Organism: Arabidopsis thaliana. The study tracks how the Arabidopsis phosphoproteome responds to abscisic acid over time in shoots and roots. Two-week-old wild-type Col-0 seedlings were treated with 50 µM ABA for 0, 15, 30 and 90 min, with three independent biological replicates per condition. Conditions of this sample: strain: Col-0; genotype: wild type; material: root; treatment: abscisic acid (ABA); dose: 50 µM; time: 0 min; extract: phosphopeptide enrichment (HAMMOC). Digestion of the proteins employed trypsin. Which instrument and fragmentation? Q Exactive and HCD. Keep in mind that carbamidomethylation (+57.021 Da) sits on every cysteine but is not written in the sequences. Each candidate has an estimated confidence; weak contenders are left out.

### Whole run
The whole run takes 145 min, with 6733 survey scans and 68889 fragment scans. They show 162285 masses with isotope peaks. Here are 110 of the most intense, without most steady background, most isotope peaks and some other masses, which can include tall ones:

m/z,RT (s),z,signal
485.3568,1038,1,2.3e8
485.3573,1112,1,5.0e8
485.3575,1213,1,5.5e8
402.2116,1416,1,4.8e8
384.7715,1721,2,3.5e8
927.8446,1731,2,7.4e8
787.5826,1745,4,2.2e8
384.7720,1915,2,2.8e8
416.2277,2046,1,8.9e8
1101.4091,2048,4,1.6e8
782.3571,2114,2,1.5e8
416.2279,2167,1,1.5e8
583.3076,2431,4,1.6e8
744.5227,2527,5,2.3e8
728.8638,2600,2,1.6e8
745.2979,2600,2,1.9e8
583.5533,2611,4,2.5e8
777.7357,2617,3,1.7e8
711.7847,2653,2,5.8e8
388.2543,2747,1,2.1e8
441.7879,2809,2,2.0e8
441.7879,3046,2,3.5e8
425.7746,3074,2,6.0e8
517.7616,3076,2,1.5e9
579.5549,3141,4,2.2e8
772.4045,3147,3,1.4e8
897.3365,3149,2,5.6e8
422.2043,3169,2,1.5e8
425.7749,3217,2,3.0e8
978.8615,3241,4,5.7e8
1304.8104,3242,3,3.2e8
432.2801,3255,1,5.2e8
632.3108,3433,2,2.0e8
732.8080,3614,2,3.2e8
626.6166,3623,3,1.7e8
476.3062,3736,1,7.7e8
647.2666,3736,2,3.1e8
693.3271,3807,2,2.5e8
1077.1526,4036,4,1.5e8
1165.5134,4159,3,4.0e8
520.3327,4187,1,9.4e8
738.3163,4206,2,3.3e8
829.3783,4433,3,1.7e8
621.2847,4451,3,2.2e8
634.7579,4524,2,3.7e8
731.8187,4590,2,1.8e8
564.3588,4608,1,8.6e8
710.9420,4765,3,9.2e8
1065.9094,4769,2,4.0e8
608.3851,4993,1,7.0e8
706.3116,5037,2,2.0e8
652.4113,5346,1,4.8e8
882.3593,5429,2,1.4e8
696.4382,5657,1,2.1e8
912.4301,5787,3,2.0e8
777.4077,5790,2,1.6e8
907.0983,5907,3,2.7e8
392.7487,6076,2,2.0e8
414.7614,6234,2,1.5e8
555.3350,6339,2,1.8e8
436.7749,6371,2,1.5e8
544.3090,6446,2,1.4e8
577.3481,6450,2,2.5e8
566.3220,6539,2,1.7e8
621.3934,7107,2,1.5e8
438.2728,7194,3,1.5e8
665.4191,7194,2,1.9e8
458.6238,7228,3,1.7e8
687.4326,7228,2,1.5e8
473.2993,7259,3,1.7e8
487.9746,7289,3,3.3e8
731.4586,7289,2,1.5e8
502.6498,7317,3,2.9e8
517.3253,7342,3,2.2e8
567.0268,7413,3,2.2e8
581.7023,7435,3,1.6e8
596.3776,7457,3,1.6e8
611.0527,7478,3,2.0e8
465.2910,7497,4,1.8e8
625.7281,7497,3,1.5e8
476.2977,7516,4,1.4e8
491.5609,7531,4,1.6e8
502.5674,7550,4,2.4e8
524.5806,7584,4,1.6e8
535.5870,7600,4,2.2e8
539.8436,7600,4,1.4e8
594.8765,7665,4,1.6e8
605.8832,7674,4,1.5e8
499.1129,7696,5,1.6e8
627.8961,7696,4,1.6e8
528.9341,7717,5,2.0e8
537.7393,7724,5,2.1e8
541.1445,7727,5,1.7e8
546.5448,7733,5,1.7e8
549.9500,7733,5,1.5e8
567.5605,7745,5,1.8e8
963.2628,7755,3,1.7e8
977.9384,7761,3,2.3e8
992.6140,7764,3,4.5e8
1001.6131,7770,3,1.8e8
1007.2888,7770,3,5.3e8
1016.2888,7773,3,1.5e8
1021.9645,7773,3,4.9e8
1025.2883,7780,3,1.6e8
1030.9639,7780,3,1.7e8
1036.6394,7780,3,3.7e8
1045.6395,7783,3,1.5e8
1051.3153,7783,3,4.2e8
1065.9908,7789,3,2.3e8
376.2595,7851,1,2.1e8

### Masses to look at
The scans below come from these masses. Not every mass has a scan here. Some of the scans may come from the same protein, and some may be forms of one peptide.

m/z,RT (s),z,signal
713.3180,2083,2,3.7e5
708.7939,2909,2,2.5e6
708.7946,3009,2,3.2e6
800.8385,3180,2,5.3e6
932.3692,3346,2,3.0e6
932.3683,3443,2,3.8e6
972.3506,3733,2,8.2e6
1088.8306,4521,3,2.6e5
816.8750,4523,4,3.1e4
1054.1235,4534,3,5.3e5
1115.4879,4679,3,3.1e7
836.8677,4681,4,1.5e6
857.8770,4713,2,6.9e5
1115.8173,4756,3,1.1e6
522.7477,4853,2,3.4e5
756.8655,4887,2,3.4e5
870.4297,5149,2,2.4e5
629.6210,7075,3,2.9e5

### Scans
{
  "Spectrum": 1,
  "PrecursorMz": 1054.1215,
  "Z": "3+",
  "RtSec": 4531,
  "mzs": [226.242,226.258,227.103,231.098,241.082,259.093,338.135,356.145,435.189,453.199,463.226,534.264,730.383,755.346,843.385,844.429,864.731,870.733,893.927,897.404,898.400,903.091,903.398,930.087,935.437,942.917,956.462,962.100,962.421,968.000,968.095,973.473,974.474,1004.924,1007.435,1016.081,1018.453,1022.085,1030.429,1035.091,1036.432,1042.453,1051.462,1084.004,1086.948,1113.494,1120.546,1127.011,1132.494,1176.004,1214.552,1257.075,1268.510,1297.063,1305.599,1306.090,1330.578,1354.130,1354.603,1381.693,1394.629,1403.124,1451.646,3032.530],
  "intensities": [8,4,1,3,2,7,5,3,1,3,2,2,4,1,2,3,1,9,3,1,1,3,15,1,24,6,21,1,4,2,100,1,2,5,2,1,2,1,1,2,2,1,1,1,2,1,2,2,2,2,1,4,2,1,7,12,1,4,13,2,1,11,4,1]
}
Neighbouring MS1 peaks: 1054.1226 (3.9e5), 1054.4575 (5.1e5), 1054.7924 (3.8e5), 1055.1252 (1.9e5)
Ions assigned:
a(2) 231.10
b(2)-H2O 241.08
b(2) 259.09
b(3)-H2O 338.14
b(3) 356.15
b(4)-H2O 435.19
b(4) 453.20
y(5) 463.23
y(6) 534.26
y(8) 730.38
y(9) 844.43
y(17)-H3PO4(2+) 893.93
b(8) 897.40
y(17)(2+) 942.92
y(10)-NH3 956.46
y(26)(3+) 968.10
y(10) 973.47
y(18)(2+) 1007.44
b(9)-H2O 1042.45
y(11) 1120.55
y(21)-H3PO4(2+) 1127.01
y(20)(2+) 1132.49
y(21)(2+) 1176.00
y(23)-H3PO4(2+) 1257.08
y(23)-H2O(2+) 1297.06
y(24)-H3PO4(2+) 1305.60
y(24)-H3PO4(2+) 13C 1306.09
y(25)-H3PO4(2+) 1354.13
y(24)(2+) 1354.60
y(25)(2+) 1403.12
y(26)(2+) 1451.65
Interpretation: EEPPPPYSYSEPQSRES[Phospho]FENPVAGSGSR 50%; alternatively EEPPPPYSYSEPQS[Phospho]RESFENPVAGSGSR 45%
From: SH3 domain-containing protein (TASH3, F4IL68)

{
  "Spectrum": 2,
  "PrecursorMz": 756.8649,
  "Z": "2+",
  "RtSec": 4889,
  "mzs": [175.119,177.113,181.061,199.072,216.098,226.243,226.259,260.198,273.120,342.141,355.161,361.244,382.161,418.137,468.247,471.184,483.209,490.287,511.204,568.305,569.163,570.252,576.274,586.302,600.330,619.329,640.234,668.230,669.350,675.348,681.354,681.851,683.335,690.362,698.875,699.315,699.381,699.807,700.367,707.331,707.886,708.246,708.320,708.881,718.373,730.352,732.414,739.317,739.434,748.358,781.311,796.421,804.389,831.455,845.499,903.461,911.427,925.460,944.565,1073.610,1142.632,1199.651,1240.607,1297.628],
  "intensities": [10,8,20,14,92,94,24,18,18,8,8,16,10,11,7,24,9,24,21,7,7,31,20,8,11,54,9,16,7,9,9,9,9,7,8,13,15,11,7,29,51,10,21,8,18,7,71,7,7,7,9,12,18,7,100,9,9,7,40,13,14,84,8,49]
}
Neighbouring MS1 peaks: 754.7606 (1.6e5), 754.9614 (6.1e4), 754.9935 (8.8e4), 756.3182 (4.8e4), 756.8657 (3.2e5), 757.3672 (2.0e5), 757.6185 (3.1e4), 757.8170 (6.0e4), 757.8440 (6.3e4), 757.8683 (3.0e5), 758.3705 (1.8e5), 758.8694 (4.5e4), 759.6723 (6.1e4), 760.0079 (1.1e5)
Ions assigned:
b(2)-NH3 199.07
b(2) 216.10
y(2) 260.20
b(3) 273.12
b(4)-H3PO4 342.14
y(3) 361.24
b(5)-H3PO4 471.18
y(4) 490.29
b(5) 569.16
b(6)-H3PO4 570.25
y(11)-H3PO4(2+) 600.33
y(5) 619.33
a(6) 640.23
b(6) 668.23
b(7)-H3PO4 683.34
y(6) 732.41
parent-NH3(2+) 748.36
b(7) 781.31
b(8)-H3PO4 796.42
y(7) 845.50
b(9)-H3PO4 925.46
y(8) 944.57
y(9) 1073.61
y(10)-H3PO4 1142.63
y(11)-H3PO4 1199.65
y(10) 1240.61
y(11) 1297.63
Interpretation: SQGS[Phospho]EVLLEETIK 99%
From: hypothetical protein (AT9943_LOCUS8862, A0A7G2EFB2)

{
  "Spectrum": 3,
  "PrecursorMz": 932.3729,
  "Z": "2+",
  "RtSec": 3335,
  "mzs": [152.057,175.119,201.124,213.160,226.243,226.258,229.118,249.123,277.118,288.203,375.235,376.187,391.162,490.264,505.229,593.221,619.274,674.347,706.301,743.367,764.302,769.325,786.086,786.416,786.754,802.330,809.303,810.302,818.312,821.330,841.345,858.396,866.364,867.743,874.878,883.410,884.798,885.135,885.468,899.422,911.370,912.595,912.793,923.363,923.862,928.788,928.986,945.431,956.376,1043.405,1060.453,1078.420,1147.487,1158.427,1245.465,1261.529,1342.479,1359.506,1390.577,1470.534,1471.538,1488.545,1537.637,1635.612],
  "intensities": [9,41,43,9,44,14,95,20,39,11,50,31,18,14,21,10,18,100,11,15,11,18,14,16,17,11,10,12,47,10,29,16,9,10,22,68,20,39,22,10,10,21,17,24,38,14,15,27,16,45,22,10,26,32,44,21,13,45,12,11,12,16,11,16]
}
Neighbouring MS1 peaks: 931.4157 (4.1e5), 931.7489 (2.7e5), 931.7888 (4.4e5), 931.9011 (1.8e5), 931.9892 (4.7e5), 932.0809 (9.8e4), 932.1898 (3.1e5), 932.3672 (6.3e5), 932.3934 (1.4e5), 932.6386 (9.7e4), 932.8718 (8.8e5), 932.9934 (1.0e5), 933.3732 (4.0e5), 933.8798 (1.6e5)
Ions assigned:
y(1) 175.12
a(2) 201.12
b(2) 229.12
EF-CO internal 249.12
EF internal 277.12
y(2) 288.20
y(3) 375.24
b(3) 376.19
FEN internal 391.16
y(4) 490.26
b(4) 505.23
b(5) 619.27
y(6) 674.35
b(6) 706.30
y(7)-H3PO4 743.37
y(14)-H3PO4(2+) 769.33
y(14)-H2O(2+) 809.30
y(14)(2+) 818.31
b(7) 821.33
y(7) 841.35
y(8)-H3PO4 858.40
parent-H2O(2+) 923.36
parent-NH3(2+) 923.86
y(9)-H3PO4 945.43
y(8) 956.38
y(9) 1043.41
y(10)-H3PO4 1060.45
y(11)-H3PO4 1147.49
y(10) 1158.43
y(11) 1245.47
y(12)-H3PO4 1261.53
y(12)-NH3 1342.48
y(12) 1359.51
y(13)-H3PO4 1390.58
y(13)-H2O 1470.53
y(13)-H2O 13C 1471.54
y(13) 1488.55
y(14)-H3PO4 1537.64
y(14) 1635.61
Interpretation: VEFENSDSDS[Phospho]PSDSLR 98%
From: Probable sucrose-phosphate synthase 2 (SPS2, Q9FY54)

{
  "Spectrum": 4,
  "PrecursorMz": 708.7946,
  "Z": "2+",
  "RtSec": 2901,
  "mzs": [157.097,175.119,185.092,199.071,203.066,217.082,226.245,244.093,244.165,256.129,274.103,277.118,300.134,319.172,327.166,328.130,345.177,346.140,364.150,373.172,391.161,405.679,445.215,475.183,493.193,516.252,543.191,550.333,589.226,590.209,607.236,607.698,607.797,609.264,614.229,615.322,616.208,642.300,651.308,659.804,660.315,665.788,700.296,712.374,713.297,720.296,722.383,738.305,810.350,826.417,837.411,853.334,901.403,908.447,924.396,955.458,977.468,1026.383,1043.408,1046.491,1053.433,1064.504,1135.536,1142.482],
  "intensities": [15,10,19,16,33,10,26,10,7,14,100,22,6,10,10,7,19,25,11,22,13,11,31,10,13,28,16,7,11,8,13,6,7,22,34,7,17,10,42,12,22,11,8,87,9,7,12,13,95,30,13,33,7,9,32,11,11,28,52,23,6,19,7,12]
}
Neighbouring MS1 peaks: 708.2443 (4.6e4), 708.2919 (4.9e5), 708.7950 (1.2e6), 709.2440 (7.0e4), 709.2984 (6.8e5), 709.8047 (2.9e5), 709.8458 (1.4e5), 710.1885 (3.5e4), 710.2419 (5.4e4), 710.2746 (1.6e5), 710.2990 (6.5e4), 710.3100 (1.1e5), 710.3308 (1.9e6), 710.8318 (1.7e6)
Ions assigned:
y(1) 175.12
b(2)-H2O 199.07
b(2) 217.08
EN internal 244.09
FE internal 277.12
y(3) 319.17
b(3)-H2O 346.14
b(3) 364.15
FEN internal 391.16
y(8)(2+) 405.68
y(5)-H3PO4 445.22
b(4)-H2O 475.18
b(4) 493.19
y(6)-H3PO4 516.25
y(5) 543.19
b(5)-H2O 589.23
b(5)-NH3 590.21
b(5) 607.24
y(6) 614.23
y(7)-H3PO4 615.32
parent-H3PO4(2+) 659.80
y(8)-H3PO4 712.37
y(7) 713.30
y(8) 810.35
y(9)-H3PO4 826.42
y(9) 924.40
y(10)-H3PO4 955.46
y(10) 1053.43
Interpretation: ESFENPVAGS[Phospho]GSR 90%; alternatively ESFENPVAGSGS[Phospho]R 10%
From: SH3 domain-containing protein (TASH3, F4IL68)

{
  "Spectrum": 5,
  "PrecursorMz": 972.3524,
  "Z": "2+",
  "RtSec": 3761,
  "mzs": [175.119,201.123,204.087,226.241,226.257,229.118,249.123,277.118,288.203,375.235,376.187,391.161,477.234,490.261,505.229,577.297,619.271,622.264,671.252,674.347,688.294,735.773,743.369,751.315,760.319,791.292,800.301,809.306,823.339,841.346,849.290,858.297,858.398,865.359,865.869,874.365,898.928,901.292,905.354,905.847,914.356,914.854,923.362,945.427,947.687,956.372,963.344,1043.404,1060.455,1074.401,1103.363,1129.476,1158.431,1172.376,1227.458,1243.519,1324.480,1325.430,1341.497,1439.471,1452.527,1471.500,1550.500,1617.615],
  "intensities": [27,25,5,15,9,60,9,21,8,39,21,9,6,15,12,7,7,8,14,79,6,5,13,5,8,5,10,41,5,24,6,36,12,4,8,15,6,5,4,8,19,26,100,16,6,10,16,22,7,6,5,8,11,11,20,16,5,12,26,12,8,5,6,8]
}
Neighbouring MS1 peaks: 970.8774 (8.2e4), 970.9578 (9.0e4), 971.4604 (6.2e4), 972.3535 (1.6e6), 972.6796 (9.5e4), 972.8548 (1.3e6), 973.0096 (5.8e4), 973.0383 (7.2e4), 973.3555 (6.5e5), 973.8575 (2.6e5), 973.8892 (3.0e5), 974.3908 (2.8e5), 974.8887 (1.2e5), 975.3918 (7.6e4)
Relative to scan 3, this peptide measures about 79.96 Da heavier. Recurring here: that scan's y(2), y(3), y(4), y(6), y(7), y(8), y(9) and y(10). Moved by the same mass, divided by the ion's charge: that scan's b(7) to 901.29, y(11) to 1325.43, y(12) to 1439.47, y(14)(2+) to 858.30.
Ions assigned:
y(1) 175.12
a(2) 201.12
b(2) 229.12
EF-CO internal 249.12
EF internal 277.12
y(2) 288.20
y(3) 375.24
b(3) 376.19
FEN internal 391.16
a(4) 477.23
y(4) 490.26
b(4) 505.23
y(5) 577.30
b(5) 619.27
y(12)-H3PO4(2+) 671.25
y(6) 674.35
b(6)-H3PO4 688.29
y(13)-H3PO4(2+) 735.77
y(7)-H3PO4 743.37
y(14)-H3PO4(2+) 809.31
y(7)-H2O 823.34
y(7) 841.35
y(14)-H2O(2+) 849.29
y(14)(2+) 858.30
y(8)-H3PO4 858.40
b(7) 901.29
parent-H3PO4(2+) 923.36
y(9)-H3PO4 945.43
y(8) 956.37
parent-H2O(2+) 963.34
y(9) 1043.40
y(10)-H3PO4 1060.46
b(9) 1103.36
y(10) 1158.43
b(10)-H3PO4 1172.38
y(11)-H3PO4 1227.46
y(11) 1325.43
y(12)-H3PO4 1341.50
y(12) 1439.47
b(13)-H3PO4 1471.50
y(13)-H2O 1550.50
y(14)-H3PO4 1617.62
Interpretation: VEFENS[Phospho]DSDS[Phospho]PSDSLR 99%
From: Probable sucrose-phosphate synthase 2 (SPS2, Q9FY54)

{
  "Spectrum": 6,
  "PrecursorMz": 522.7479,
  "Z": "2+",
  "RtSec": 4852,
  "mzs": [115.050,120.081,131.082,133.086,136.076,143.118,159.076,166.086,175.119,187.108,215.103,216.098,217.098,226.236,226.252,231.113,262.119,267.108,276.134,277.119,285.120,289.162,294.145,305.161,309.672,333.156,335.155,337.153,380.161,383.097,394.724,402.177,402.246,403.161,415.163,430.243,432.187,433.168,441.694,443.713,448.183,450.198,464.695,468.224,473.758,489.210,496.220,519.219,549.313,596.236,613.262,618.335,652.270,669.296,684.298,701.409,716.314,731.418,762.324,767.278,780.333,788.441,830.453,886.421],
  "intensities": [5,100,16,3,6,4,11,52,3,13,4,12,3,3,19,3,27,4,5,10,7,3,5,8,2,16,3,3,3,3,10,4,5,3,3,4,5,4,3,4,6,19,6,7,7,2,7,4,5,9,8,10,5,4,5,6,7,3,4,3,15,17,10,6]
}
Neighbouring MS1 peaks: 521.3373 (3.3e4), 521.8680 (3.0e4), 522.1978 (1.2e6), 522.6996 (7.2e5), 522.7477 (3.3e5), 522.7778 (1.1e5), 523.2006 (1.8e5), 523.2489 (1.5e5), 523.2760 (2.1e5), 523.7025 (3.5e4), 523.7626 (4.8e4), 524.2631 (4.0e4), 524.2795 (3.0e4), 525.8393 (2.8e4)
Ions assigned:
imm F 120.08
y(1) 175.12
b(2) 216.10
y(5)-H3PO4(2+) 309.67
y(3) 402.25
parent-H3PO4(2+) 473.76
y(4) 549.31
y(5)-H3PO4 618.34
y(5) 716.31
y(6)-H3PO4 731.42
Interpretation: TNLS[Phospho]FNLR 80%
From: Acyl carrier protein 1, chloroplastic (ACP1, P11829), if the peptide is right

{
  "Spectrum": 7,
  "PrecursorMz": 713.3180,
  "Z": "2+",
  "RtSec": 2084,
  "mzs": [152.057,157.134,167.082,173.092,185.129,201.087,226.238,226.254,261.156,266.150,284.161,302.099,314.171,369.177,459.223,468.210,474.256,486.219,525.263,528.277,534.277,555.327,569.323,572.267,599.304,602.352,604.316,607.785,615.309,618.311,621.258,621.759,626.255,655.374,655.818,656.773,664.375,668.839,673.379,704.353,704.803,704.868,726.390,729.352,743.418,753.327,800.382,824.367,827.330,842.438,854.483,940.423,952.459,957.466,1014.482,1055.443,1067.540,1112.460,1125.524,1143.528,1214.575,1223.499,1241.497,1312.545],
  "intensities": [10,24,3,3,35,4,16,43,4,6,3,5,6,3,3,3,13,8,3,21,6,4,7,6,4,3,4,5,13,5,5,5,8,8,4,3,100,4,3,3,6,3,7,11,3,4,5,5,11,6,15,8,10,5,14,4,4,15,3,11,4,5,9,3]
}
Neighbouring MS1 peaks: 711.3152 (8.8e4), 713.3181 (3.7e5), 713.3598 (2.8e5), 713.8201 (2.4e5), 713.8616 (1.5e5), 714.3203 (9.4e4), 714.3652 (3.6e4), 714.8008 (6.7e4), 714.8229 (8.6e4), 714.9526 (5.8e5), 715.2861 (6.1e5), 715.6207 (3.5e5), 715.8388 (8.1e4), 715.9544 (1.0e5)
Ions assigned:
a(2) 157.13
AE-CO internal 173.09
b(2) 185.13
AE internal 201.09
y(2) 261.16
EGD internal 302.10
b(3) 314.17
b(5)-H2O 468.21
b(5) 486.22
y(5)-H3PO4 528.28
y(11)-H3PO4(2+) 572.27
b(6) 599.30
y(12)-H3PO4(2+) 607.79
y(6)-H3PO4 615.31
y(11)(2+) 621.26
y(11)(2+) 13C 621.76
y(5) 626.26
y(12)(2+) 656.77
parent-NH3(2+) 704.80
y(7)-H3PO4 729.35
b(8) 800.38
y(7) 827.33
y(8)-H3PO4 842.44
y(8) 940.42
y(9)-H3PO4 957.47
y(10)-H3PO4 1014.48
y(9) 1055.44
y(10) 1112.46
y(11)-H3PO4 1143.53
y(12)-H3PO4 1214.58
y(11)-H2O 1223.50
y(11) 1241.50
y(12) 1312.55
Interpretation: LAEGDLNSPS[Phospho]TNK 55%; alternatively LAEGDLNSPST[Phospho]NK 40%
From: Brefeldin A-inhibited guanine nucleotide-exchange protein 2 (BIG2, Q9LZX8)

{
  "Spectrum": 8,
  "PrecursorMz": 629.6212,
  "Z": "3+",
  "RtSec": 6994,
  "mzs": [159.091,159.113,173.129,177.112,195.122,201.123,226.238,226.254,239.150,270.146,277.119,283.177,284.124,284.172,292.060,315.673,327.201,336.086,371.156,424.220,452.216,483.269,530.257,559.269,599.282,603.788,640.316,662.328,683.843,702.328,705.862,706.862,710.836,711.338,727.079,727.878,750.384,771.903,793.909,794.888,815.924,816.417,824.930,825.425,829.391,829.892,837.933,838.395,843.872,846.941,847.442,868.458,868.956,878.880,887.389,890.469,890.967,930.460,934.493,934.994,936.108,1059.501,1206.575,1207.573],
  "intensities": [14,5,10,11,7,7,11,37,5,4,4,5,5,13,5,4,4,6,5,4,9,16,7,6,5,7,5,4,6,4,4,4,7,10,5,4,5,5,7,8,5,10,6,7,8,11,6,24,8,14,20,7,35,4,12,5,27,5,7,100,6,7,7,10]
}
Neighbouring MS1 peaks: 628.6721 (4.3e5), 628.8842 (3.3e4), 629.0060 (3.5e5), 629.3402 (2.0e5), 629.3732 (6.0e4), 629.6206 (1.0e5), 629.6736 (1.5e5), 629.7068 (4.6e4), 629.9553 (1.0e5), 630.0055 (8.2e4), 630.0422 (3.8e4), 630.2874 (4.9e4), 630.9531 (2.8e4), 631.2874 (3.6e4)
Ions assigned:
imm W 159.09
a(2) 173.13
b(2) 201.12
b(3)-H3PO4 270.15
y(2) 284.17
y(5)(2+) 315.67
y(4) 483.27
y(8)(2+) 530.26
y(9)(2+) 603.79
y(11)-NH3(2+) 702.33
y(11)(2+) 710.84
y(11)(2+) 13C 711.34
y(13)-H3PO4(2+) 794.89
y(6) 816.42
y(14)-H3PO4(2+) 838.40
y(13)(2+) 843.87
y(14)-NH3(2+) 878.88
y(14)(2+) 887.39
y(7) 930.46
y(8) 1059.50
y(9) 1206.58
y(9) 13C 1207.57
Interpretation: ISS[Phospho]VDVFENWFAQHK 99%
From: Probable sucrose-phosphate synthase 2 (SPS2, Q9FY54)

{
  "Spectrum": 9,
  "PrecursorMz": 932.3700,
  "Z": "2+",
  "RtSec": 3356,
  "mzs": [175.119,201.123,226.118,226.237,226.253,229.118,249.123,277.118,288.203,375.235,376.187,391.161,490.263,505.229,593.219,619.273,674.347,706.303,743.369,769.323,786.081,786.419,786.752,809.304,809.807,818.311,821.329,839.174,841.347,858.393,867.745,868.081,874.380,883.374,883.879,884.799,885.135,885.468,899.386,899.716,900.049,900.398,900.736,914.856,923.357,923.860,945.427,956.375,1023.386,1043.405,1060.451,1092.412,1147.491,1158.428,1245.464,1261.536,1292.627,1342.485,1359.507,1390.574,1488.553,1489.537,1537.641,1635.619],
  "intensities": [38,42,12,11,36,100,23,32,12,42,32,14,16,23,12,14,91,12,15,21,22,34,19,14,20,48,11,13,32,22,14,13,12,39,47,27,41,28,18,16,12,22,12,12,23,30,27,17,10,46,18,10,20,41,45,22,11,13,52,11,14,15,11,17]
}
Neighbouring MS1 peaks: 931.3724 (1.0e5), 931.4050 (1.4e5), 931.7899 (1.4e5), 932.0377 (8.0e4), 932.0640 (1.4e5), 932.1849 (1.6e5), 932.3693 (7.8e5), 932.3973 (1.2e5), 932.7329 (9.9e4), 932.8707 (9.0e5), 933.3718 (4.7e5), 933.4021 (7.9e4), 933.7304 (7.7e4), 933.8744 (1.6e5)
Same precursor as scan 3 and at about the same time. Shared peaks include scan 3's y(8), y(9), y(10), y(11), y(12), y(13), y(14) and y(14)(2+).
Ions assigned:
y(1) 175.12
a(2) 201.12
b(2) 229.12
EF-CO internal 249.12
EF internal 277.12
y(2) 288.20
y(3) 375.24
b(3) 376.19
FEN internal 391.16
y(4) 490.26
b(4) 505.23
b(5) 619.27
y(6) 674.35
b(6) 706.30
y(7)-H3PO4 743.37
y(14)-H3PO4(2+) 769.32
y(14)-H2O(2+) 809.30
y(14)-NH3(2+) 809.81
y(14)(2+) 818.31
b(7) 821.33
y(7) 841.35
y(8)-H3PO4 858.39
parent-H3PO4(2+) 883.37
parent-H3PO4(2+) 13C 883.88
parent-H2O(2+) 923.36
parent-NH3(2+) 923.86
y(9)-H3PO4 945.43
y(8) 956.38
b(9) 1023.39
y(9) 1043.41
y(10)-H3PO4 1060.45
b(10)-H3PO4 1092.41
y(11)-H3PO4 1147.49
y(10) 1158.43
y(11) 1245.46
y(12)-H3PO4 1261.54
y(12)-NH3 1342.49
y(12) 1359.51
y(13)-H3PO4 1390.57
y(13) 1488.55
y(14)-H3PO4 1537.64
y(14) 1635.62
Interpretation: VEFENSDSDS[Phospho]PSDSLR 98%
From: Probable sucrose-phosphate synthase 2 (SPS2, Q9FY54)

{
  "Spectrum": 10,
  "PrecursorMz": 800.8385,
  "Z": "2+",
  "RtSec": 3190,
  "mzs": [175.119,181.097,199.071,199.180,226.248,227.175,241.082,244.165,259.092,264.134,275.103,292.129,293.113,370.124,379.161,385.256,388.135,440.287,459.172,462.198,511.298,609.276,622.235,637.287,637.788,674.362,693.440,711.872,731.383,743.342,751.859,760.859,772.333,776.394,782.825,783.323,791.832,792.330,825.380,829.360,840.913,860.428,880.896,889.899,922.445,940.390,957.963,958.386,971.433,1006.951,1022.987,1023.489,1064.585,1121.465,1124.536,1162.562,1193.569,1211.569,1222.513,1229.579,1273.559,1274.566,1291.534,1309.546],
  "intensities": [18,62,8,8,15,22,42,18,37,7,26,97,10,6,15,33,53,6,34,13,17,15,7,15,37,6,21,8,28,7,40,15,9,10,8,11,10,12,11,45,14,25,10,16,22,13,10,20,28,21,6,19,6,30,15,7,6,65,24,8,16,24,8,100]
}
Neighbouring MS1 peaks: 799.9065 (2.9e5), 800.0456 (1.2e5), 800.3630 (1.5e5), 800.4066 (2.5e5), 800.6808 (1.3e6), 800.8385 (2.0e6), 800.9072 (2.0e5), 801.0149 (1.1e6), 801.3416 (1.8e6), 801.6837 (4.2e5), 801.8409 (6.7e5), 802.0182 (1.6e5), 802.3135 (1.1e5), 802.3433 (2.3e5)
Ions assigned:
y(1) 175.12
a(2) 264.13
b(2)-NH3 275.10
b(2) 292.13
YE internal 293.11
b(3) 379.16
y(3) 385.26
b(4)-H2O 462.20
y(5)-H3PO4 511.30
y(5) 609.28
y(6)-H3PO4 674.36
y(7)-H3PO4 731.38
y(6) 772.33
parent-H2O(2+) 791.83
parent-NH3(2+) 792.33
y(7) 829.36
y(8)-H3PO4 860.43
y(8)-H2O 940.39
y(9)-H3PO4 1023.49
y(9) 1121.47
y(10)-H3PO4 1124.54
y(11)-H3PO4 1211.57
y(10) 1222.51
y(11)-H2O 1291.53
y(11) 1309.55
Interpretation: YQSTYEGYGS[Phospho]PIR 99%
From: SH3 domain-containing protein (TASH3, F4IL68)

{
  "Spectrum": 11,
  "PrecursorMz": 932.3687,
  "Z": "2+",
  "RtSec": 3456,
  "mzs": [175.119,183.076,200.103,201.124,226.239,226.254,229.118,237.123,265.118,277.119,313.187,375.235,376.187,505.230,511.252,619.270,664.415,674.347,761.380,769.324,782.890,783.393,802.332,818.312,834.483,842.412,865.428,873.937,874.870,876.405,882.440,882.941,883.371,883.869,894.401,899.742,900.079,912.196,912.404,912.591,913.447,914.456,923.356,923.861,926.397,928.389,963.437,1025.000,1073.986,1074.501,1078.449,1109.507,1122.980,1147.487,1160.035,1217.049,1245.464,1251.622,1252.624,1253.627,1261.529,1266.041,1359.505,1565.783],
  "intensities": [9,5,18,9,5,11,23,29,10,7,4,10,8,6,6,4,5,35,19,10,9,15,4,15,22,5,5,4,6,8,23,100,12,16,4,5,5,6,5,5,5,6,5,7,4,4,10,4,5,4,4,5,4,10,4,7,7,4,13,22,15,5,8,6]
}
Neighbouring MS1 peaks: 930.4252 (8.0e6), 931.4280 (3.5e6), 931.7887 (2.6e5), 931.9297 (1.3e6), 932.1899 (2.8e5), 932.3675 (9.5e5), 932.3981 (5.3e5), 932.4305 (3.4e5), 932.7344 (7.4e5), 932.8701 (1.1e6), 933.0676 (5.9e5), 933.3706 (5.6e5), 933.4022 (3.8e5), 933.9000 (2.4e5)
The same precursor as scan 9, but 2 min later. A modification may sit on another residue here, which would move the fragments between the two sites. The peaks in common include scan 9's b(4), b(5), y(1), y(3), y(6), y(11), y(12) and y(14)(2+).
Ions assigned:
y(1) 175.12
a(2) 201.12
b(2) 229.12
y(3) 375.24
b(3) 376.19
b(4) 505.23
b(5) 619.27
y(6) 674.35
y(7) 761.38
y(14)-H3PO4(2+) 769.32
y(14)(2+) 818.31
y(8) 876.41
parent-H3PO4(2+) 883.37
parent-H3PO4(2+) 13C 883.87
parent-H2O(2+) 923.36
parent-NH3(2+) 923.86
y(9) 963.44
y(11)-H3PO4 1147.49
y(11) 1245.46
y(12)-H3PO4 1261.53
y(12) 1359.51
Interpretation: VEFENS[Phospho]DSDSPSDSLR 99%
From: Probable sucrose-phosphate synthase 2 (SPS2, Q9FY54)

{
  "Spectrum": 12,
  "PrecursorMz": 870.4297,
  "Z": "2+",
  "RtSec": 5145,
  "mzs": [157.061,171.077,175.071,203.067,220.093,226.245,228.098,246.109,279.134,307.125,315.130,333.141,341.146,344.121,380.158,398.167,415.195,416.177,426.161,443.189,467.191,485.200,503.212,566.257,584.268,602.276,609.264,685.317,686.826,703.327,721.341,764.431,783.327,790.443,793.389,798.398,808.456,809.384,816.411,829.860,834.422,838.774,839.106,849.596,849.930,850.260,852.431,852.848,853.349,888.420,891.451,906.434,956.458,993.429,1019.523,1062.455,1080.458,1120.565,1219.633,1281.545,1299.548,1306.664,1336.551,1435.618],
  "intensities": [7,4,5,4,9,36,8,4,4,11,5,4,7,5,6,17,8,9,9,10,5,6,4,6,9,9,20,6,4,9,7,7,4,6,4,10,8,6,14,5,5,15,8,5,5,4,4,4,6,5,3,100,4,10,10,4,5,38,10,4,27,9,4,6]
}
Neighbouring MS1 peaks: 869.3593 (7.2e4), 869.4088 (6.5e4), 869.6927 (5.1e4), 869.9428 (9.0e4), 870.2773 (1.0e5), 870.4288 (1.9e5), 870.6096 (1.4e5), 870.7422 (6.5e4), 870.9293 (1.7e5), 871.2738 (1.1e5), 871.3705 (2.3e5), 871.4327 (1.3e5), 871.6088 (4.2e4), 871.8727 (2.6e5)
Ions assigned:
b(2)-H2O 157.06
b(2) 175.07
b(3)-H2O 228.10
b(3) 246.11
b(4)-H2O 315.13
b(4) 333.14
b(5)-H2O 416.18
b(6)-H2O 503.21
b(7)-H2O 602.28
y(5) 609.26
b(8)-H2O 703.33
b(8) 721.34
y(8)-H3PO4 808.46
y(7) 809.38
b(9)-H2O 816.41
b(9) 834.42
y(8)-H2O 888.42
y(8) 906.43
y(9) 1019.52
y(10) 1120.57
y(11) 1219.63
y(12) 1306.66
Interpretation: SSASTSVTIPSLPTS[Phospho]PK 85%; alternatively SSASTSVTIPSLPT[Phospho]SPK 15%
From: Probable E3 ubiquitin-protein ligase WAVH2 (WAVH2, Q0WQX9)

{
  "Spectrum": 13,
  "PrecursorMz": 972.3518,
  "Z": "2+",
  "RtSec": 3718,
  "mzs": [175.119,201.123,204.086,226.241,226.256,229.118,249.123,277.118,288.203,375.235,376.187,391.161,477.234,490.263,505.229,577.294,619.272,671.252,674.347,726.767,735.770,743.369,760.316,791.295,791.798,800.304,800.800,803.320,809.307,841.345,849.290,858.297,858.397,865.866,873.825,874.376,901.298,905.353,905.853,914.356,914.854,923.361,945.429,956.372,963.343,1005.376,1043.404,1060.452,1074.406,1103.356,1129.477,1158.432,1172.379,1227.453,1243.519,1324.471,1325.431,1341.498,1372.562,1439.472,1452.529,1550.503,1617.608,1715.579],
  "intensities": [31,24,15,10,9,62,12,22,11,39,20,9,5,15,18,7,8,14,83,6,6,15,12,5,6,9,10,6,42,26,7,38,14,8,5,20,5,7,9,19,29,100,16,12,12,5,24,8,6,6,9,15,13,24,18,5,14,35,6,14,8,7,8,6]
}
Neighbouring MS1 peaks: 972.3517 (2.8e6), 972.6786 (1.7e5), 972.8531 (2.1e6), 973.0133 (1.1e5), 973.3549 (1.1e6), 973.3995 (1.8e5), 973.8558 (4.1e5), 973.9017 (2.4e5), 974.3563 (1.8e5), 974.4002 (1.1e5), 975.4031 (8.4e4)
The same precursor as scan 5. Recurring here: that scan's y(6), y(7), y(8), y(9), y(10), y(11), y(12) and y(14)(2+).
Ions assigned:
y(1) 175.12
a(2) 201.12
b(2) 229.12
EF-CO internal 249.12
EF internal 277.12
y(2) 288.20
y(3) 375.24
b(3) 376.19
FEN internal 391.16
a(4) 477.23
y(4) 490.26
b(4) 505.23
y(5) 577.29
b(5) 619.27
y(12)-H3PO4(2+) 671.25
y(6) 674.35
y(13)-H3PO4(2+) 735.77
y(7)-H3PO4 743.37
b(7)-H3PO4 803.32
y(14)-H3PO4(2+) 809.31
y(7) 841.35
y(14)-H2O(2+) 849.29
y(14)(2+) 858.30
y(8)-H3PO4 858.40
y(15)-H3PO4(2+) 873.83
b(7) 901.30
parent-H3PO4(2+) 923.36
y(9)-H3PO4 945.43
y(8) 956.37
parent-H2O(2+) 963.34
b(9)-H3PO4 1005.38
y(9) 1043.40
y(10)-H3PO4 1060.45
b(9) 1103.36
y(10) 1158.43
b(10)-H3PO4 1172.38
y(11)-H3PO4 1227.45
y(11) 1325.43
y(12)-H3PO4 1341.50
y(12) 1439.47
y(13)-H2O 1550.50
y(14)-H3PO4 1617.61
y(14) 1715.58
Interpretation: VEFENS[Phospho]DSDS[Phospho]PSDSLR 99%
From: Probable sucrose-phosphate synthase 2 (SPS2, Q9FY54)

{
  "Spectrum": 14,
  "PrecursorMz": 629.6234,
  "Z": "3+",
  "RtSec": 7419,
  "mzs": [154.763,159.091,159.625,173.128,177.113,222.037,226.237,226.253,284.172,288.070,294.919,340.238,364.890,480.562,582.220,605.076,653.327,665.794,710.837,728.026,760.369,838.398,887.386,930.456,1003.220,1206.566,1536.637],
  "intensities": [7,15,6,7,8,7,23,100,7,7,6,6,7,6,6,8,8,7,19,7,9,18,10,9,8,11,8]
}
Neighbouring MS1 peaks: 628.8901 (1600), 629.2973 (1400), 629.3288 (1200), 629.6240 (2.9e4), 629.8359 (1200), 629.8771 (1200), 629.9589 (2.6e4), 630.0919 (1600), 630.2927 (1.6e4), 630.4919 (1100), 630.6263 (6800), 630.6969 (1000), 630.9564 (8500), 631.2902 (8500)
The same precursor as scan 8, but 7 min later. A modification may sit on another residue here, which would move the fragments between the two sites. Shared peaks include scan 8's y(2), y(7), y(9), y(11)(2+) and y(14)(2+).
Ions assigned:
imm W 159.09
y(2) 284.17
b(5) 582.22
y(10)(2+) 653.33
y(11)(2+) 710.84
y(12)(2+) 760.37
y(14)-H3PO4(2+) 838.40
y(14)(2+) 887.39
y(7) 930.46
y(9) 1206.57
Interpretation: IS[Phospho]SVDVFENWFAQHK 50%; alternatively ISS[Phospho]VDVFENWFAQHK 45%
From: Probable sucrose-phosphate synthase 2 (SPS2, Q9FY54)

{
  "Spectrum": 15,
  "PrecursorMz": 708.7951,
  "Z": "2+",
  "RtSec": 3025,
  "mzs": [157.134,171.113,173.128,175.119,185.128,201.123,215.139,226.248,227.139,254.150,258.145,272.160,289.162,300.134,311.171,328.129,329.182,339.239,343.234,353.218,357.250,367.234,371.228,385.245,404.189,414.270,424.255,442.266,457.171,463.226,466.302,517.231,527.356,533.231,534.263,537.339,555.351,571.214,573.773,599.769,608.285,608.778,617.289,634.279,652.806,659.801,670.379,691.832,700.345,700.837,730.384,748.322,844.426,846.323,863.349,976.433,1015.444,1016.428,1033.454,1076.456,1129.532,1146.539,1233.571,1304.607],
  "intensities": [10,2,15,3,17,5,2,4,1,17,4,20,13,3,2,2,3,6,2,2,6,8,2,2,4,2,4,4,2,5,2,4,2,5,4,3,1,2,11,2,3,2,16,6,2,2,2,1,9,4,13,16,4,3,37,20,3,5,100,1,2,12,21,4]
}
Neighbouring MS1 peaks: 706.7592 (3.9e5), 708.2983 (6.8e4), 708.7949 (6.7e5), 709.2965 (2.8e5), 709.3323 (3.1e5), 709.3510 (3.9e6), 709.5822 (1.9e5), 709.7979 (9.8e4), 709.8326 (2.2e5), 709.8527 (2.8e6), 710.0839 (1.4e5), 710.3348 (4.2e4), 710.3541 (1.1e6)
Ions assigned:
y(1) 175.12
y(5) 463.23
y(6) 534.26
parent-H3PO4(2+) 659.80
y(8) 730.38
y(9) 844.43
Interpretation: ES[Phospho]FENPVAGSGSR 90%
From: SH3 domain-containing protein (TASH3, F4IL68)
Probably mixed in: LASIGLDNTEDNR, charge 2, m/z 709.35; its peaks: b(2) 185.13, b(3) 272.16, y(2) 289.16, b(4) 385.25, y(3) 404.19, b(5) 442.27, y(4) 533.23, b(6) 555.35, y(5) 634.28, b(7) 670.38, y(6) 748.32, y(7) 863.35, y(8) 976.43, y(9) 1033.45, b(11) 1129.53, y(10) 1146.54, y(11) 1233.57, y(12) 1304.61

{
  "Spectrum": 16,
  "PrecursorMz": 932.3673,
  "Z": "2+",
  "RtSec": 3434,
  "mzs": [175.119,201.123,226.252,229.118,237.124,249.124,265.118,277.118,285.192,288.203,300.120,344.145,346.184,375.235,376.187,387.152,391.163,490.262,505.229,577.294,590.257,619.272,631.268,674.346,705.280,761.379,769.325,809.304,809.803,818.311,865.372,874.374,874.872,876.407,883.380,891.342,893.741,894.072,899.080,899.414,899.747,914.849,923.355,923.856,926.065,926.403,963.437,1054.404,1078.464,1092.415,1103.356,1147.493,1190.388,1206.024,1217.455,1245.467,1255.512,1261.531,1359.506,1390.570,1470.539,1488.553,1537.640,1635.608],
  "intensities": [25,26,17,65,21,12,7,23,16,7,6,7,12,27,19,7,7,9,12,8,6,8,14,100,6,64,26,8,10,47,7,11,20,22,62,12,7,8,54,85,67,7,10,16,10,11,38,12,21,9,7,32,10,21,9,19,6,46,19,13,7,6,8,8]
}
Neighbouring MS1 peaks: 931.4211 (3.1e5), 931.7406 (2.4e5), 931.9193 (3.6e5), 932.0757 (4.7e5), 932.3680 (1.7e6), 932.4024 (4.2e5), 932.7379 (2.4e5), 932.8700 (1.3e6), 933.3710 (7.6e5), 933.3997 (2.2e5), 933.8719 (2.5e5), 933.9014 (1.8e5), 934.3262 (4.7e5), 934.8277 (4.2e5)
The same precursor as scan 11 and at about the same time. Recurring here: that scan's y(3), y(6), y(7), y(8), y(9), y(11), y(12) and y(14)(2+).
Ions assigned:
y(1) 175.12
a(2) 201.12
b(2) 229.12
EF-CO internal 249.12
EF internal 277.12
y(2) 288.20
DSP internal 300.12
y(3) 375.24
b(3) 376.19
SDSP internal 387.15
FEN internal 391.16
y(4) 490.26
b(4) 505.23
y(5) 577.29
b(5) 619.27
y(12)-H3PO4(2+) 631.27
y(6) 674.35
y(7) 761.38
y(14)-H3PO4(2+) 769.33
y(14)-H2O(2+) 809.30
y(14)-NH3(2+) 809.80
y(14)(2+) 818.31
y(8) 876.41
parent-H3PO4(2+) 883.38
parent-H2O(2+) 923.36
parent-NH3(2+) 923.86
y(9) 963.44
y(10) 1078.46
b(10)-H3PO4 1092.42
b(9) 1103.36
y(11)-H3PO4 1147.49
b(10) 1190.39
y(11) 1245.47
y(12)-H3PO4 1261.53
y(12) 1359.51
y(13)-H3PO4 1390.57
y(13)-H2O 1470.54
y(13) 1488.55
y(14)-H3PO4 1537.64
y(14) 1635.61
Interpretation: VEFENS[Phospho]DSDSPSDSLR 99%
From: Probable sucrose-phosphate synthase 2 (SPS2, Q9FY54)

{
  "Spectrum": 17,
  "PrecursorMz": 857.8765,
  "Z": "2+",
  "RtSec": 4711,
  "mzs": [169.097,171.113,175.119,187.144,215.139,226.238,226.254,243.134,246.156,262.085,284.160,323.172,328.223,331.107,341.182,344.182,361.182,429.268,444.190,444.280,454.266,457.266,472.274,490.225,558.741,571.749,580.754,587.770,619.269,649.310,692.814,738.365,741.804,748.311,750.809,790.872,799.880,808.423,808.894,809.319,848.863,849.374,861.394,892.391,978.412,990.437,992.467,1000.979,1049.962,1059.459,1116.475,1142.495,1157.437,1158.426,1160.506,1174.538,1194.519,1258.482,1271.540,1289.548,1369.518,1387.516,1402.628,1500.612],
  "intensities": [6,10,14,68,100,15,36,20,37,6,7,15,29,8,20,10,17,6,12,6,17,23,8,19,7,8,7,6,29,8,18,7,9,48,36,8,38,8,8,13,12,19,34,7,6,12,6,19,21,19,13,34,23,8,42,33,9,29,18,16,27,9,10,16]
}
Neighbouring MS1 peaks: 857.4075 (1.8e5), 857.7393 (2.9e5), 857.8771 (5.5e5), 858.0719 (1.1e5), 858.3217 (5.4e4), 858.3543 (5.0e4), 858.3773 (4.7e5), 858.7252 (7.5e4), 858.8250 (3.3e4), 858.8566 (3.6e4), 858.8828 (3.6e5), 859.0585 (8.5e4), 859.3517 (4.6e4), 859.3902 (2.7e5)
Ions assigned:
y(1) 175.12
a(2) 187.14
b(2) 215.14
LE internal 243.13
y(2) 246.16
b(3) 328.22
LET internal 344.18
y(3) 361.18
a(4) 429.27
b(4) 457.27
y(4) 490.23
y(10)-H3PO4(2+) 580.75
y(5) 619.27
y(12)-H2O(2+) 741.80
y(6) 748.31
y(12)(2+) 750.81
parent-H3PO4(2+) 808.89
parent-H2O(2+) 848.86
y(7) 861.39
y(8) 990.44
y(9)-H3PO4 1059.46
y(9) 1157.44
y(10)-H3PO4 1160.51
y(10) 1258.48
y(11)-H3PO4 1289.55
y(11)-H2O 1369.52
y(11) 1387.52
y(12)-H3PO4 1402.63
y(12) 1500.61
Interpretation: TLLETS[Phospho]ELEEEDAR 99%
From: SH3 domain-containing protein (TASH3, F4IL68)

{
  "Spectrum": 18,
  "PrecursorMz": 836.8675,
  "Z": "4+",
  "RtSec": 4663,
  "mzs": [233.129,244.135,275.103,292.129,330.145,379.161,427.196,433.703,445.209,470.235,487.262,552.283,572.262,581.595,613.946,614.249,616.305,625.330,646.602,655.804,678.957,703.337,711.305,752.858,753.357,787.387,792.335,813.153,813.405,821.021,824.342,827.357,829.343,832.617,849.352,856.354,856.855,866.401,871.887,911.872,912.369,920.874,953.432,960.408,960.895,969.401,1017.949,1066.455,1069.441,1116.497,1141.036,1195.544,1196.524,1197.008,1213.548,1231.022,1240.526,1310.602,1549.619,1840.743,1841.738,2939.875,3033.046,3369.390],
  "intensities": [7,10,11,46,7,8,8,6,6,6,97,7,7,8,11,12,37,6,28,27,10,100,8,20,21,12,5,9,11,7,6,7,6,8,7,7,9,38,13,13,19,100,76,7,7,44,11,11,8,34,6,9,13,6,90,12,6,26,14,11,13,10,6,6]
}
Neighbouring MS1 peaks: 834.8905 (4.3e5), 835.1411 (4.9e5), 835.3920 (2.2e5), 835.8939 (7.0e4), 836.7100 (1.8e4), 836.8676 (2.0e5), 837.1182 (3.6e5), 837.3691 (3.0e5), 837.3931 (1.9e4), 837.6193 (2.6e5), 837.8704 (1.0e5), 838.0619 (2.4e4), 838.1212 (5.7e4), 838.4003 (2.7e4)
Ions assigned:
y(4)(2+) 244.14
b(2)-NH3 275.10
b(2) 292.13
b(3) 379.16
y(7)(2+) 433.70
PPYS internal 445.21
y(4)-NH3 470.24
y(4) 487.26
PPPPY internal 552.28
y(5) 616.31
PIREE internal 625.33
y(11)(2+) 655.80
y(6) 703.34
y(13)(2+) 752.86
y(13)(2+) 13C 753.36
b(7) 829.34
parent-NH3(4+) 832.62
b(14)(2+) 856.35
b(14)(2+) 13C 856.86
y(7) 866.40
b(15)-H3PO4(2+) 871.89
b(15)-H2O(2+) 911.87
b(15)-NH3(2+) 912.37
b(15)(2+) 920.87
y(8) 953.43
b(16)-NH3(2+) 960.90
b(16)(2+) 969.40
b(18)(2+) 1066.46
y(9) 1116.50
y(10)-H2O 1195.54
y(10) 1213.55
b(21)-H2O(2+) 1231.02
y(11) 1310.60
b(15) 1840.74
b(15) 13C 1841.74
Interpretation: YQSTYEGYGS[Phospho]PIREEPPPPYSYSEPQSR 90%
From: SH3 domain-containing protein (TASH3, F4IL68)

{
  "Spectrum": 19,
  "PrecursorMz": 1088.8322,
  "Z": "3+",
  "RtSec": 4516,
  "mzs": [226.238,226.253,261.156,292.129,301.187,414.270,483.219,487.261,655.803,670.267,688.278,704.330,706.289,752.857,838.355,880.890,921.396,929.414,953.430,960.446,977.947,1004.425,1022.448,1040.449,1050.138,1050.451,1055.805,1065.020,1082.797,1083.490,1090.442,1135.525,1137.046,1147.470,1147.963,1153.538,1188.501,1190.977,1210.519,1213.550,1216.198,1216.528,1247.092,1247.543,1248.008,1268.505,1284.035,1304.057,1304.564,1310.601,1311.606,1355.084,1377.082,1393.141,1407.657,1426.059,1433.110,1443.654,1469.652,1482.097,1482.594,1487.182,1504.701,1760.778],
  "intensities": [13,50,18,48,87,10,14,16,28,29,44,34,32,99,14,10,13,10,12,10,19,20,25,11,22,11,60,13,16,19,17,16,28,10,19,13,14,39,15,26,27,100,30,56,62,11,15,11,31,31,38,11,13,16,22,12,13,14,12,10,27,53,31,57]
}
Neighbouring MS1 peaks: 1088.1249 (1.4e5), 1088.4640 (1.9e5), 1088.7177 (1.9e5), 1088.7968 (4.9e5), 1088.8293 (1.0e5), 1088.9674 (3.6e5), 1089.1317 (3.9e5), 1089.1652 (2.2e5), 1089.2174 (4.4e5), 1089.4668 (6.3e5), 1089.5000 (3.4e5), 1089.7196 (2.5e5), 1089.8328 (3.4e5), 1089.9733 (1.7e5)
Compared with scan 18, the neutral mass is about 79.97 Da lighter. Shared peaks include that scan's b(2), y(4), y(8), y(10), y(11), y(11)(2+) and y(13)(2+). Shifted by that mass, divided by the ion's charge: scan 18's b(15) to 1760.78, b(15)(2+) to 880.89, b(16)(2+) to 929.41.
Ions assigned:
b(2) 292.13
y(4) 487.26
y(11)(2+) 655.80
y(12)(2+) 704.33
y(13)(2+) 752.86
b(15)(2+) 880.89
b(16)(2+) 929.41
y(8) 953.43
b(17)(2+) 977.95
y(18)(2+) 1065.02
y(20)(2+) 1137.05
y(10) 1213.55
y(22)(2+) 1247.09
y(11) 1310.60
y(23)(2+) 1311.61
y(24)(2+) 1393.14
y(12) 1407.66
y(25)(2+) 1443.65
y(26)(2+) 1487.18
y(13) 1504.70
b(15) 1760.78
Interpretation: YQSTYEGYGSPIREEPPPPYSYSEPQSR 90%
From: SH3 domain-containing protein (TASH3, F4IL68)

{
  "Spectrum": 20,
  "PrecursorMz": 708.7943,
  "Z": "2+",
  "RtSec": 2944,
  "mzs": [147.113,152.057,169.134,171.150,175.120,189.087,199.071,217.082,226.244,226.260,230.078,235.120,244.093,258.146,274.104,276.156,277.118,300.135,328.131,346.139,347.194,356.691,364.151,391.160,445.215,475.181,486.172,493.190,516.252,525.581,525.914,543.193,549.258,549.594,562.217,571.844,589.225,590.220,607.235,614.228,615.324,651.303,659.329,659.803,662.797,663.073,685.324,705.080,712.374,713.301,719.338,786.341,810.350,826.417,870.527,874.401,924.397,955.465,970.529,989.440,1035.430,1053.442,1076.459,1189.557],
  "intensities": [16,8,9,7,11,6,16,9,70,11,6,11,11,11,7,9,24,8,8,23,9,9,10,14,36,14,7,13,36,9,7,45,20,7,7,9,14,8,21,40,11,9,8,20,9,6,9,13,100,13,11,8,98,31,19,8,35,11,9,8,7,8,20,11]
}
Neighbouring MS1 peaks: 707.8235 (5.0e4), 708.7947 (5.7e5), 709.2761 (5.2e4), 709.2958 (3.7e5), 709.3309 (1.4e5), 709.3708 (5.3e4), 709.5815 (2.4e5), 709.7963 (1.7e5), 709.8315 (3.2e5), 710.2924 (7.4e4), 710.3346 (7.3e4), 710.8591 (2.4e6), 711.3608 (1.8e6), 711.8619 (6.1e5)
Same precursor as scan 4. A modification may sit on another residue here, which would move the fragments between the two sites. The peaks in common include that scan's b(5), y(1), y(5), y(6), y(7), y(8), y(9) and y(10).
Ions assigned:
y(1) 175.12
a(2) 189.09
b(2)-H2O 199.07
b(2) 217.08
EN internal 244.09
FE internal 277.12
b(3)-H2O 346.14
y(8)-H3PO4(2+) 356.69
b(3) 364.15
FEN internal 391.16
y(5)-H3PO4 445.22
b(4)-H2O 475.18
y(4) 486.17
b(4) 493.19
y(6)-H3PO4 516.25
y(5) 543.19
b(5)-H2O 589.23
b(5) 607.24
y(6) 614.23
y(7)-H3PO4 615.32
parent-H3PO4(2+) 659.80
y(8)-H3PO4 712.37
y(7) 713.30
b(7)-NH3 786.34
y(8) 810.35
y(9)-H3PO4 826.42
b(8) 874.40
y(9) 924.40
y(10)-H3PO4 955.47
y(10)-H2O 1035.43
y(10) 1053.44
y(12)-H3PO4 1189.56
Interpretation: ESFENPVAGSGS[Phospho]R 70%; alternatively ESFENPVAGS[Phospho]GSR 30%
From: SH3 domain-containing protein (TASH3, F4IL68)

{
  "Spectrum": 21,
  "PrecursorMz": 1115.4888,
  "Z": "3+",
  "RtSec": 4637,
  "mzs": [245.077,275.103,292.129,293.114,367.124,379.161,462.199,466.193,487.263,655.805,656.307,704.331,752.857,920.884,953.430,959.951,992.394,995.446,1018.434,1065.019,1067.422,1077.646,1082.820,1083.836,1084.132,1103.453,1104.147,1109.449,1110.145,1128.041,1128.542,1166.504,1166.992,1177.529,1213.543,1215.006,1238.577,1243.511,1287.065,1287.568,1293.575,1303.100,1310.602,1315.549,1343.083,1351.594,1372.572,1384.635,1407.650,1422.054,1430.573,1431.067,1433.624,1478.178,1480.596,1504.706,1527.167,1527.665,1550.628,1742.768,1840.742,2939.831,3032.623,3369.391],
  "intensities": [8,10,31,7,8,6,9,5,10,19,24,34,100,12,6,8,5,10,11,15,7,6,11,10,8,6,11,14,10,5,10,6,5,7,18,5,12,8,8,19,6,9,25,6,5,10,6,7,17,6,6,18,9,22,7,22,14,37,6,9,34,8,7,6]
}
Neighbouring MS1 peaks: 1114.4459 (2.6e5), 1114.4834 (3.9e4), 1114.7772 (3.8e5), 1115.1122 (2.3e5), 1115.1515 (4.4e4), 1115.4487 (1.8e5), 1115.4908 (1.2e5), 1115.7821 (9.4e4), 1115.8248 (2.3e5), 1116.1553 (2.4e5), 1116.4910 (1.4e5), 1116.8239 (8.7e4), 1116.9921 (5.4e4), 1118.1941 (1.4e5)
The same neutral mass as scan 18, in a different charge state and at about the same time. Shared peaks include scan 18's b(3), b(15), y(4), y(8), y(10), y(11), y(11)(2+) and y(13)(2+).
Ions assigned:
b(2)-NH3 275.10
b(2) 292.13
YE internal 293.11
b(3) 379.16
b(4)-H2O 462.20
y(4) 487.26
y(11)(2+) 655.81
y(11)(2+) 13C 656.31
y(12)(2+) 704.33
y(13)(2+) 752.86
y(8) 953.43
y(16)(2+) 959.95
b(8) 992.39
y(18)(2+) 1065.02
parent-H3PO4(3+) 1082.82
y(20)-H3PO4(2+) 1128.04
y(20)-H3PO4(2+) 13C 1128.54
y(10) 1213.54
y(22)(2+) 1287.07
y(22)(2+) 13C 1287.57
y(11)-NH3 1293.58
y(11) 1310.60
y(23)-NH3(2+) 1343.08
y(23)(2+) 1351.59
y(12) 1407.65
y(26)-H3PO4(2+) 1478.18
y(13) 1504.71
y(26)(2+) 1527.17
y(26)(2+) 13C 1527.67
b(15)-H3PO4 1742.77
b(15) 1840.74
Interpretation: YQSTYEGYGS[Phospho]PIREEPPPPYSYSEPQSR 90%
From: SH3 domain-containing protein (TASH3, F4IL68)

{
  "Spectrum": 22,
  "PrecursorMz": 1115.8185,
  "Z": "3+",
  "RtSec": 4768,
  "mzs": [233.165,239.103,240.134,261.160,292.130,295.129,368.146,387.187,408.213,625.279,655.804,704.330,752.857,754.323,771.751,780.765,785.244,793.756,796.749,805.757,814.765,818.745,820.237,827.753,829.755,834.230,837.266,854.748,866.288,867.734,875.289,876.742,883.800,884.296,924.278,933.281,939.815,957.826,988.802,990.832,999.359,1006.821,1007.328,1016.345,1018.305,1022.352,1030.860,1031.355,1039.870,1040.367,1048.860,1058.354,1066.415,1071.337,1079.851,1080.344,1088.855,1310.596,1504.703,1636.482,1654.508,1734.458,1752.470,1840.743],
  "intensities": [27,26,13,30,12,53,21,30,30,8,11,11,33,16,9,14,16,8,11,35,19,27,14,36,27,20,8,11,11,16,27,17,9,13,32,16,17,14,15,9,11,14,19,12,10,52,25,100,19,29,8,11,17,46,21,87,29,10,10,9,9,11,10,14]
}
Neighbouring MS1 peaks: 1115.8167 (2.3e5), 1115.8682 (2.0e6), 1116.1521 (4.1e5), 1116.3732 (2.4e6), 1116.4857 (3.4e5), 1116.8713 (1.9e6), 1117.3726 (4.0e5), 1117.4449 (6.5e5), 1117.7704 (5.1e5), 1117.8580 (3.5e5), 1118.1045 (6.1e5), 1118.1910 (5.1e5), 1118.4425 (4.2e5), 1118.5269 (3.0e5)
Ions assigned:
b(2) 292.13
y(11)(2+) 655.80
y(12)(2+) 704.33
y(13)(2+) 752.86
y(11) 1310.60
y(13) 1504.70
b(15) 1840.74
Interpretation: YQSTY[Phospho]EGYGSPIREEPPPPYSYSEPQSR via the M+1 peak 25%; alternatively YQSTYEGYGS[Phospho]PIREEPPPPYSYSEPQSR via the M+1 peak 15%; alternatively YQSTYEGY[Phospho]GSPIREEPPPPYSYSEPQSR via the M+1 peak 10%; alternatively YQS[Phospho]TYEGYGSPIREEPPPPYSYSEPQSR via the M+1 peak 5%
From: SH3 domain-containing protein (TASH3, F4IL68), if the peptide is right

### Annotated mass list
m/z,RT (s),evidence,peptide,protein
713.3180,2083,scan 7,LAEGDLNSPS[Phospho]TNK (site uncertain),BIG2
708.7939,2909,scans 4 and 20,ESFENPVAGS[Phospho]GSR (site uncertain),TASH3
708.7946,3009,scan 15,ES[Phospho]FENPVAGSGSR,TASH3
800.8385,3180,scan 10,YQSTYEGYGS[Phospho]PIR,TASH3
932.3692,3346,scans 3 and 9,VEFENSDSDS[Phospho]PSDSLR,SPS2
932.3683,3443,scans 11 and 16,VEFENS[Phospho]DSDSPSDSLR,SPS2
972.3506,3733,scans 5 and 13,VEFENS[Phospho]DSDS[Phospho]PSDSLR,SPS2
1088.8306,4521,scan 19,YQSTYEGYGSPIREEPPPPYSYSEPQSR,TASH3
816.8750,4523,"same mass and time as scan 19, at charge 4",YQSTYEGYGSPIREEPPPPYSYSEPQSR,TASH3
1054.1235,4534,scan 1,EEPPPPYSYSEPQSRES[Phospho]FENPVAGSGSR (site uncertain),TASH3
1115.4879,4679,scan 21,YQSTYEGYGS[Phospho]PIREEPPPPYSYSEPQSR,TASH3
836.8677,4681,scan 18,YQSTYEGYGS[Phospho]PIREEPPPPYSYSEPQSR,TASH3
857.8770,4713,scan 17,TLLETS[Phospho]ELEEEDAR,TASH3
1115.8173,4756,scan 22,YQSTY[Phospho]EGYGSPIREEPPPPYSYSEPQSR via the M+1 peak (only a guess),"TASH3, if the peptide is right"
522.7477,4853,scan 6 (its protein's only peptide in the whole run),TNLS[Phospho]FNLR (uncertain),"ACP1, if the peptide is right (rests on one peptide)"
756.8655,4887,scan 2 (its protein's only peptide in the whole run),SQGS[Phospho]EVLLEETIK,hypothetical protein (A0A7G2EFB2) (rests on one peptide)
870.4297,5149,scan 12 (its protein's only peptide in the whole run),SSASTSVTIPSLPTS[Phospho]PK (site uncertain),WAVH2 (rests on one peptide)
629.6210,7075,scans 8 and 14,ISS[Phospho]VDVFENWFAQHK,SPS2

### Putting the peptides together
- Scans 1, 4, 10, 15, 17, 18, 19, 20 and 21: 5 peptides of SH3 domain-containing protein (TASH3, F4IL68). These scans cover residues 1024-1037 and 1083-1123 of its 1198 residues. Scan 22 may belong here too.
- Scans 3, 5, 8, 9, 11, 13, 14 and 16: 2 peptides of Probable sucrose-phosphate synthase 2 (SPS2, Q9FY54). These scans cover residues 157-171 and 680-695 of its 1047 residues.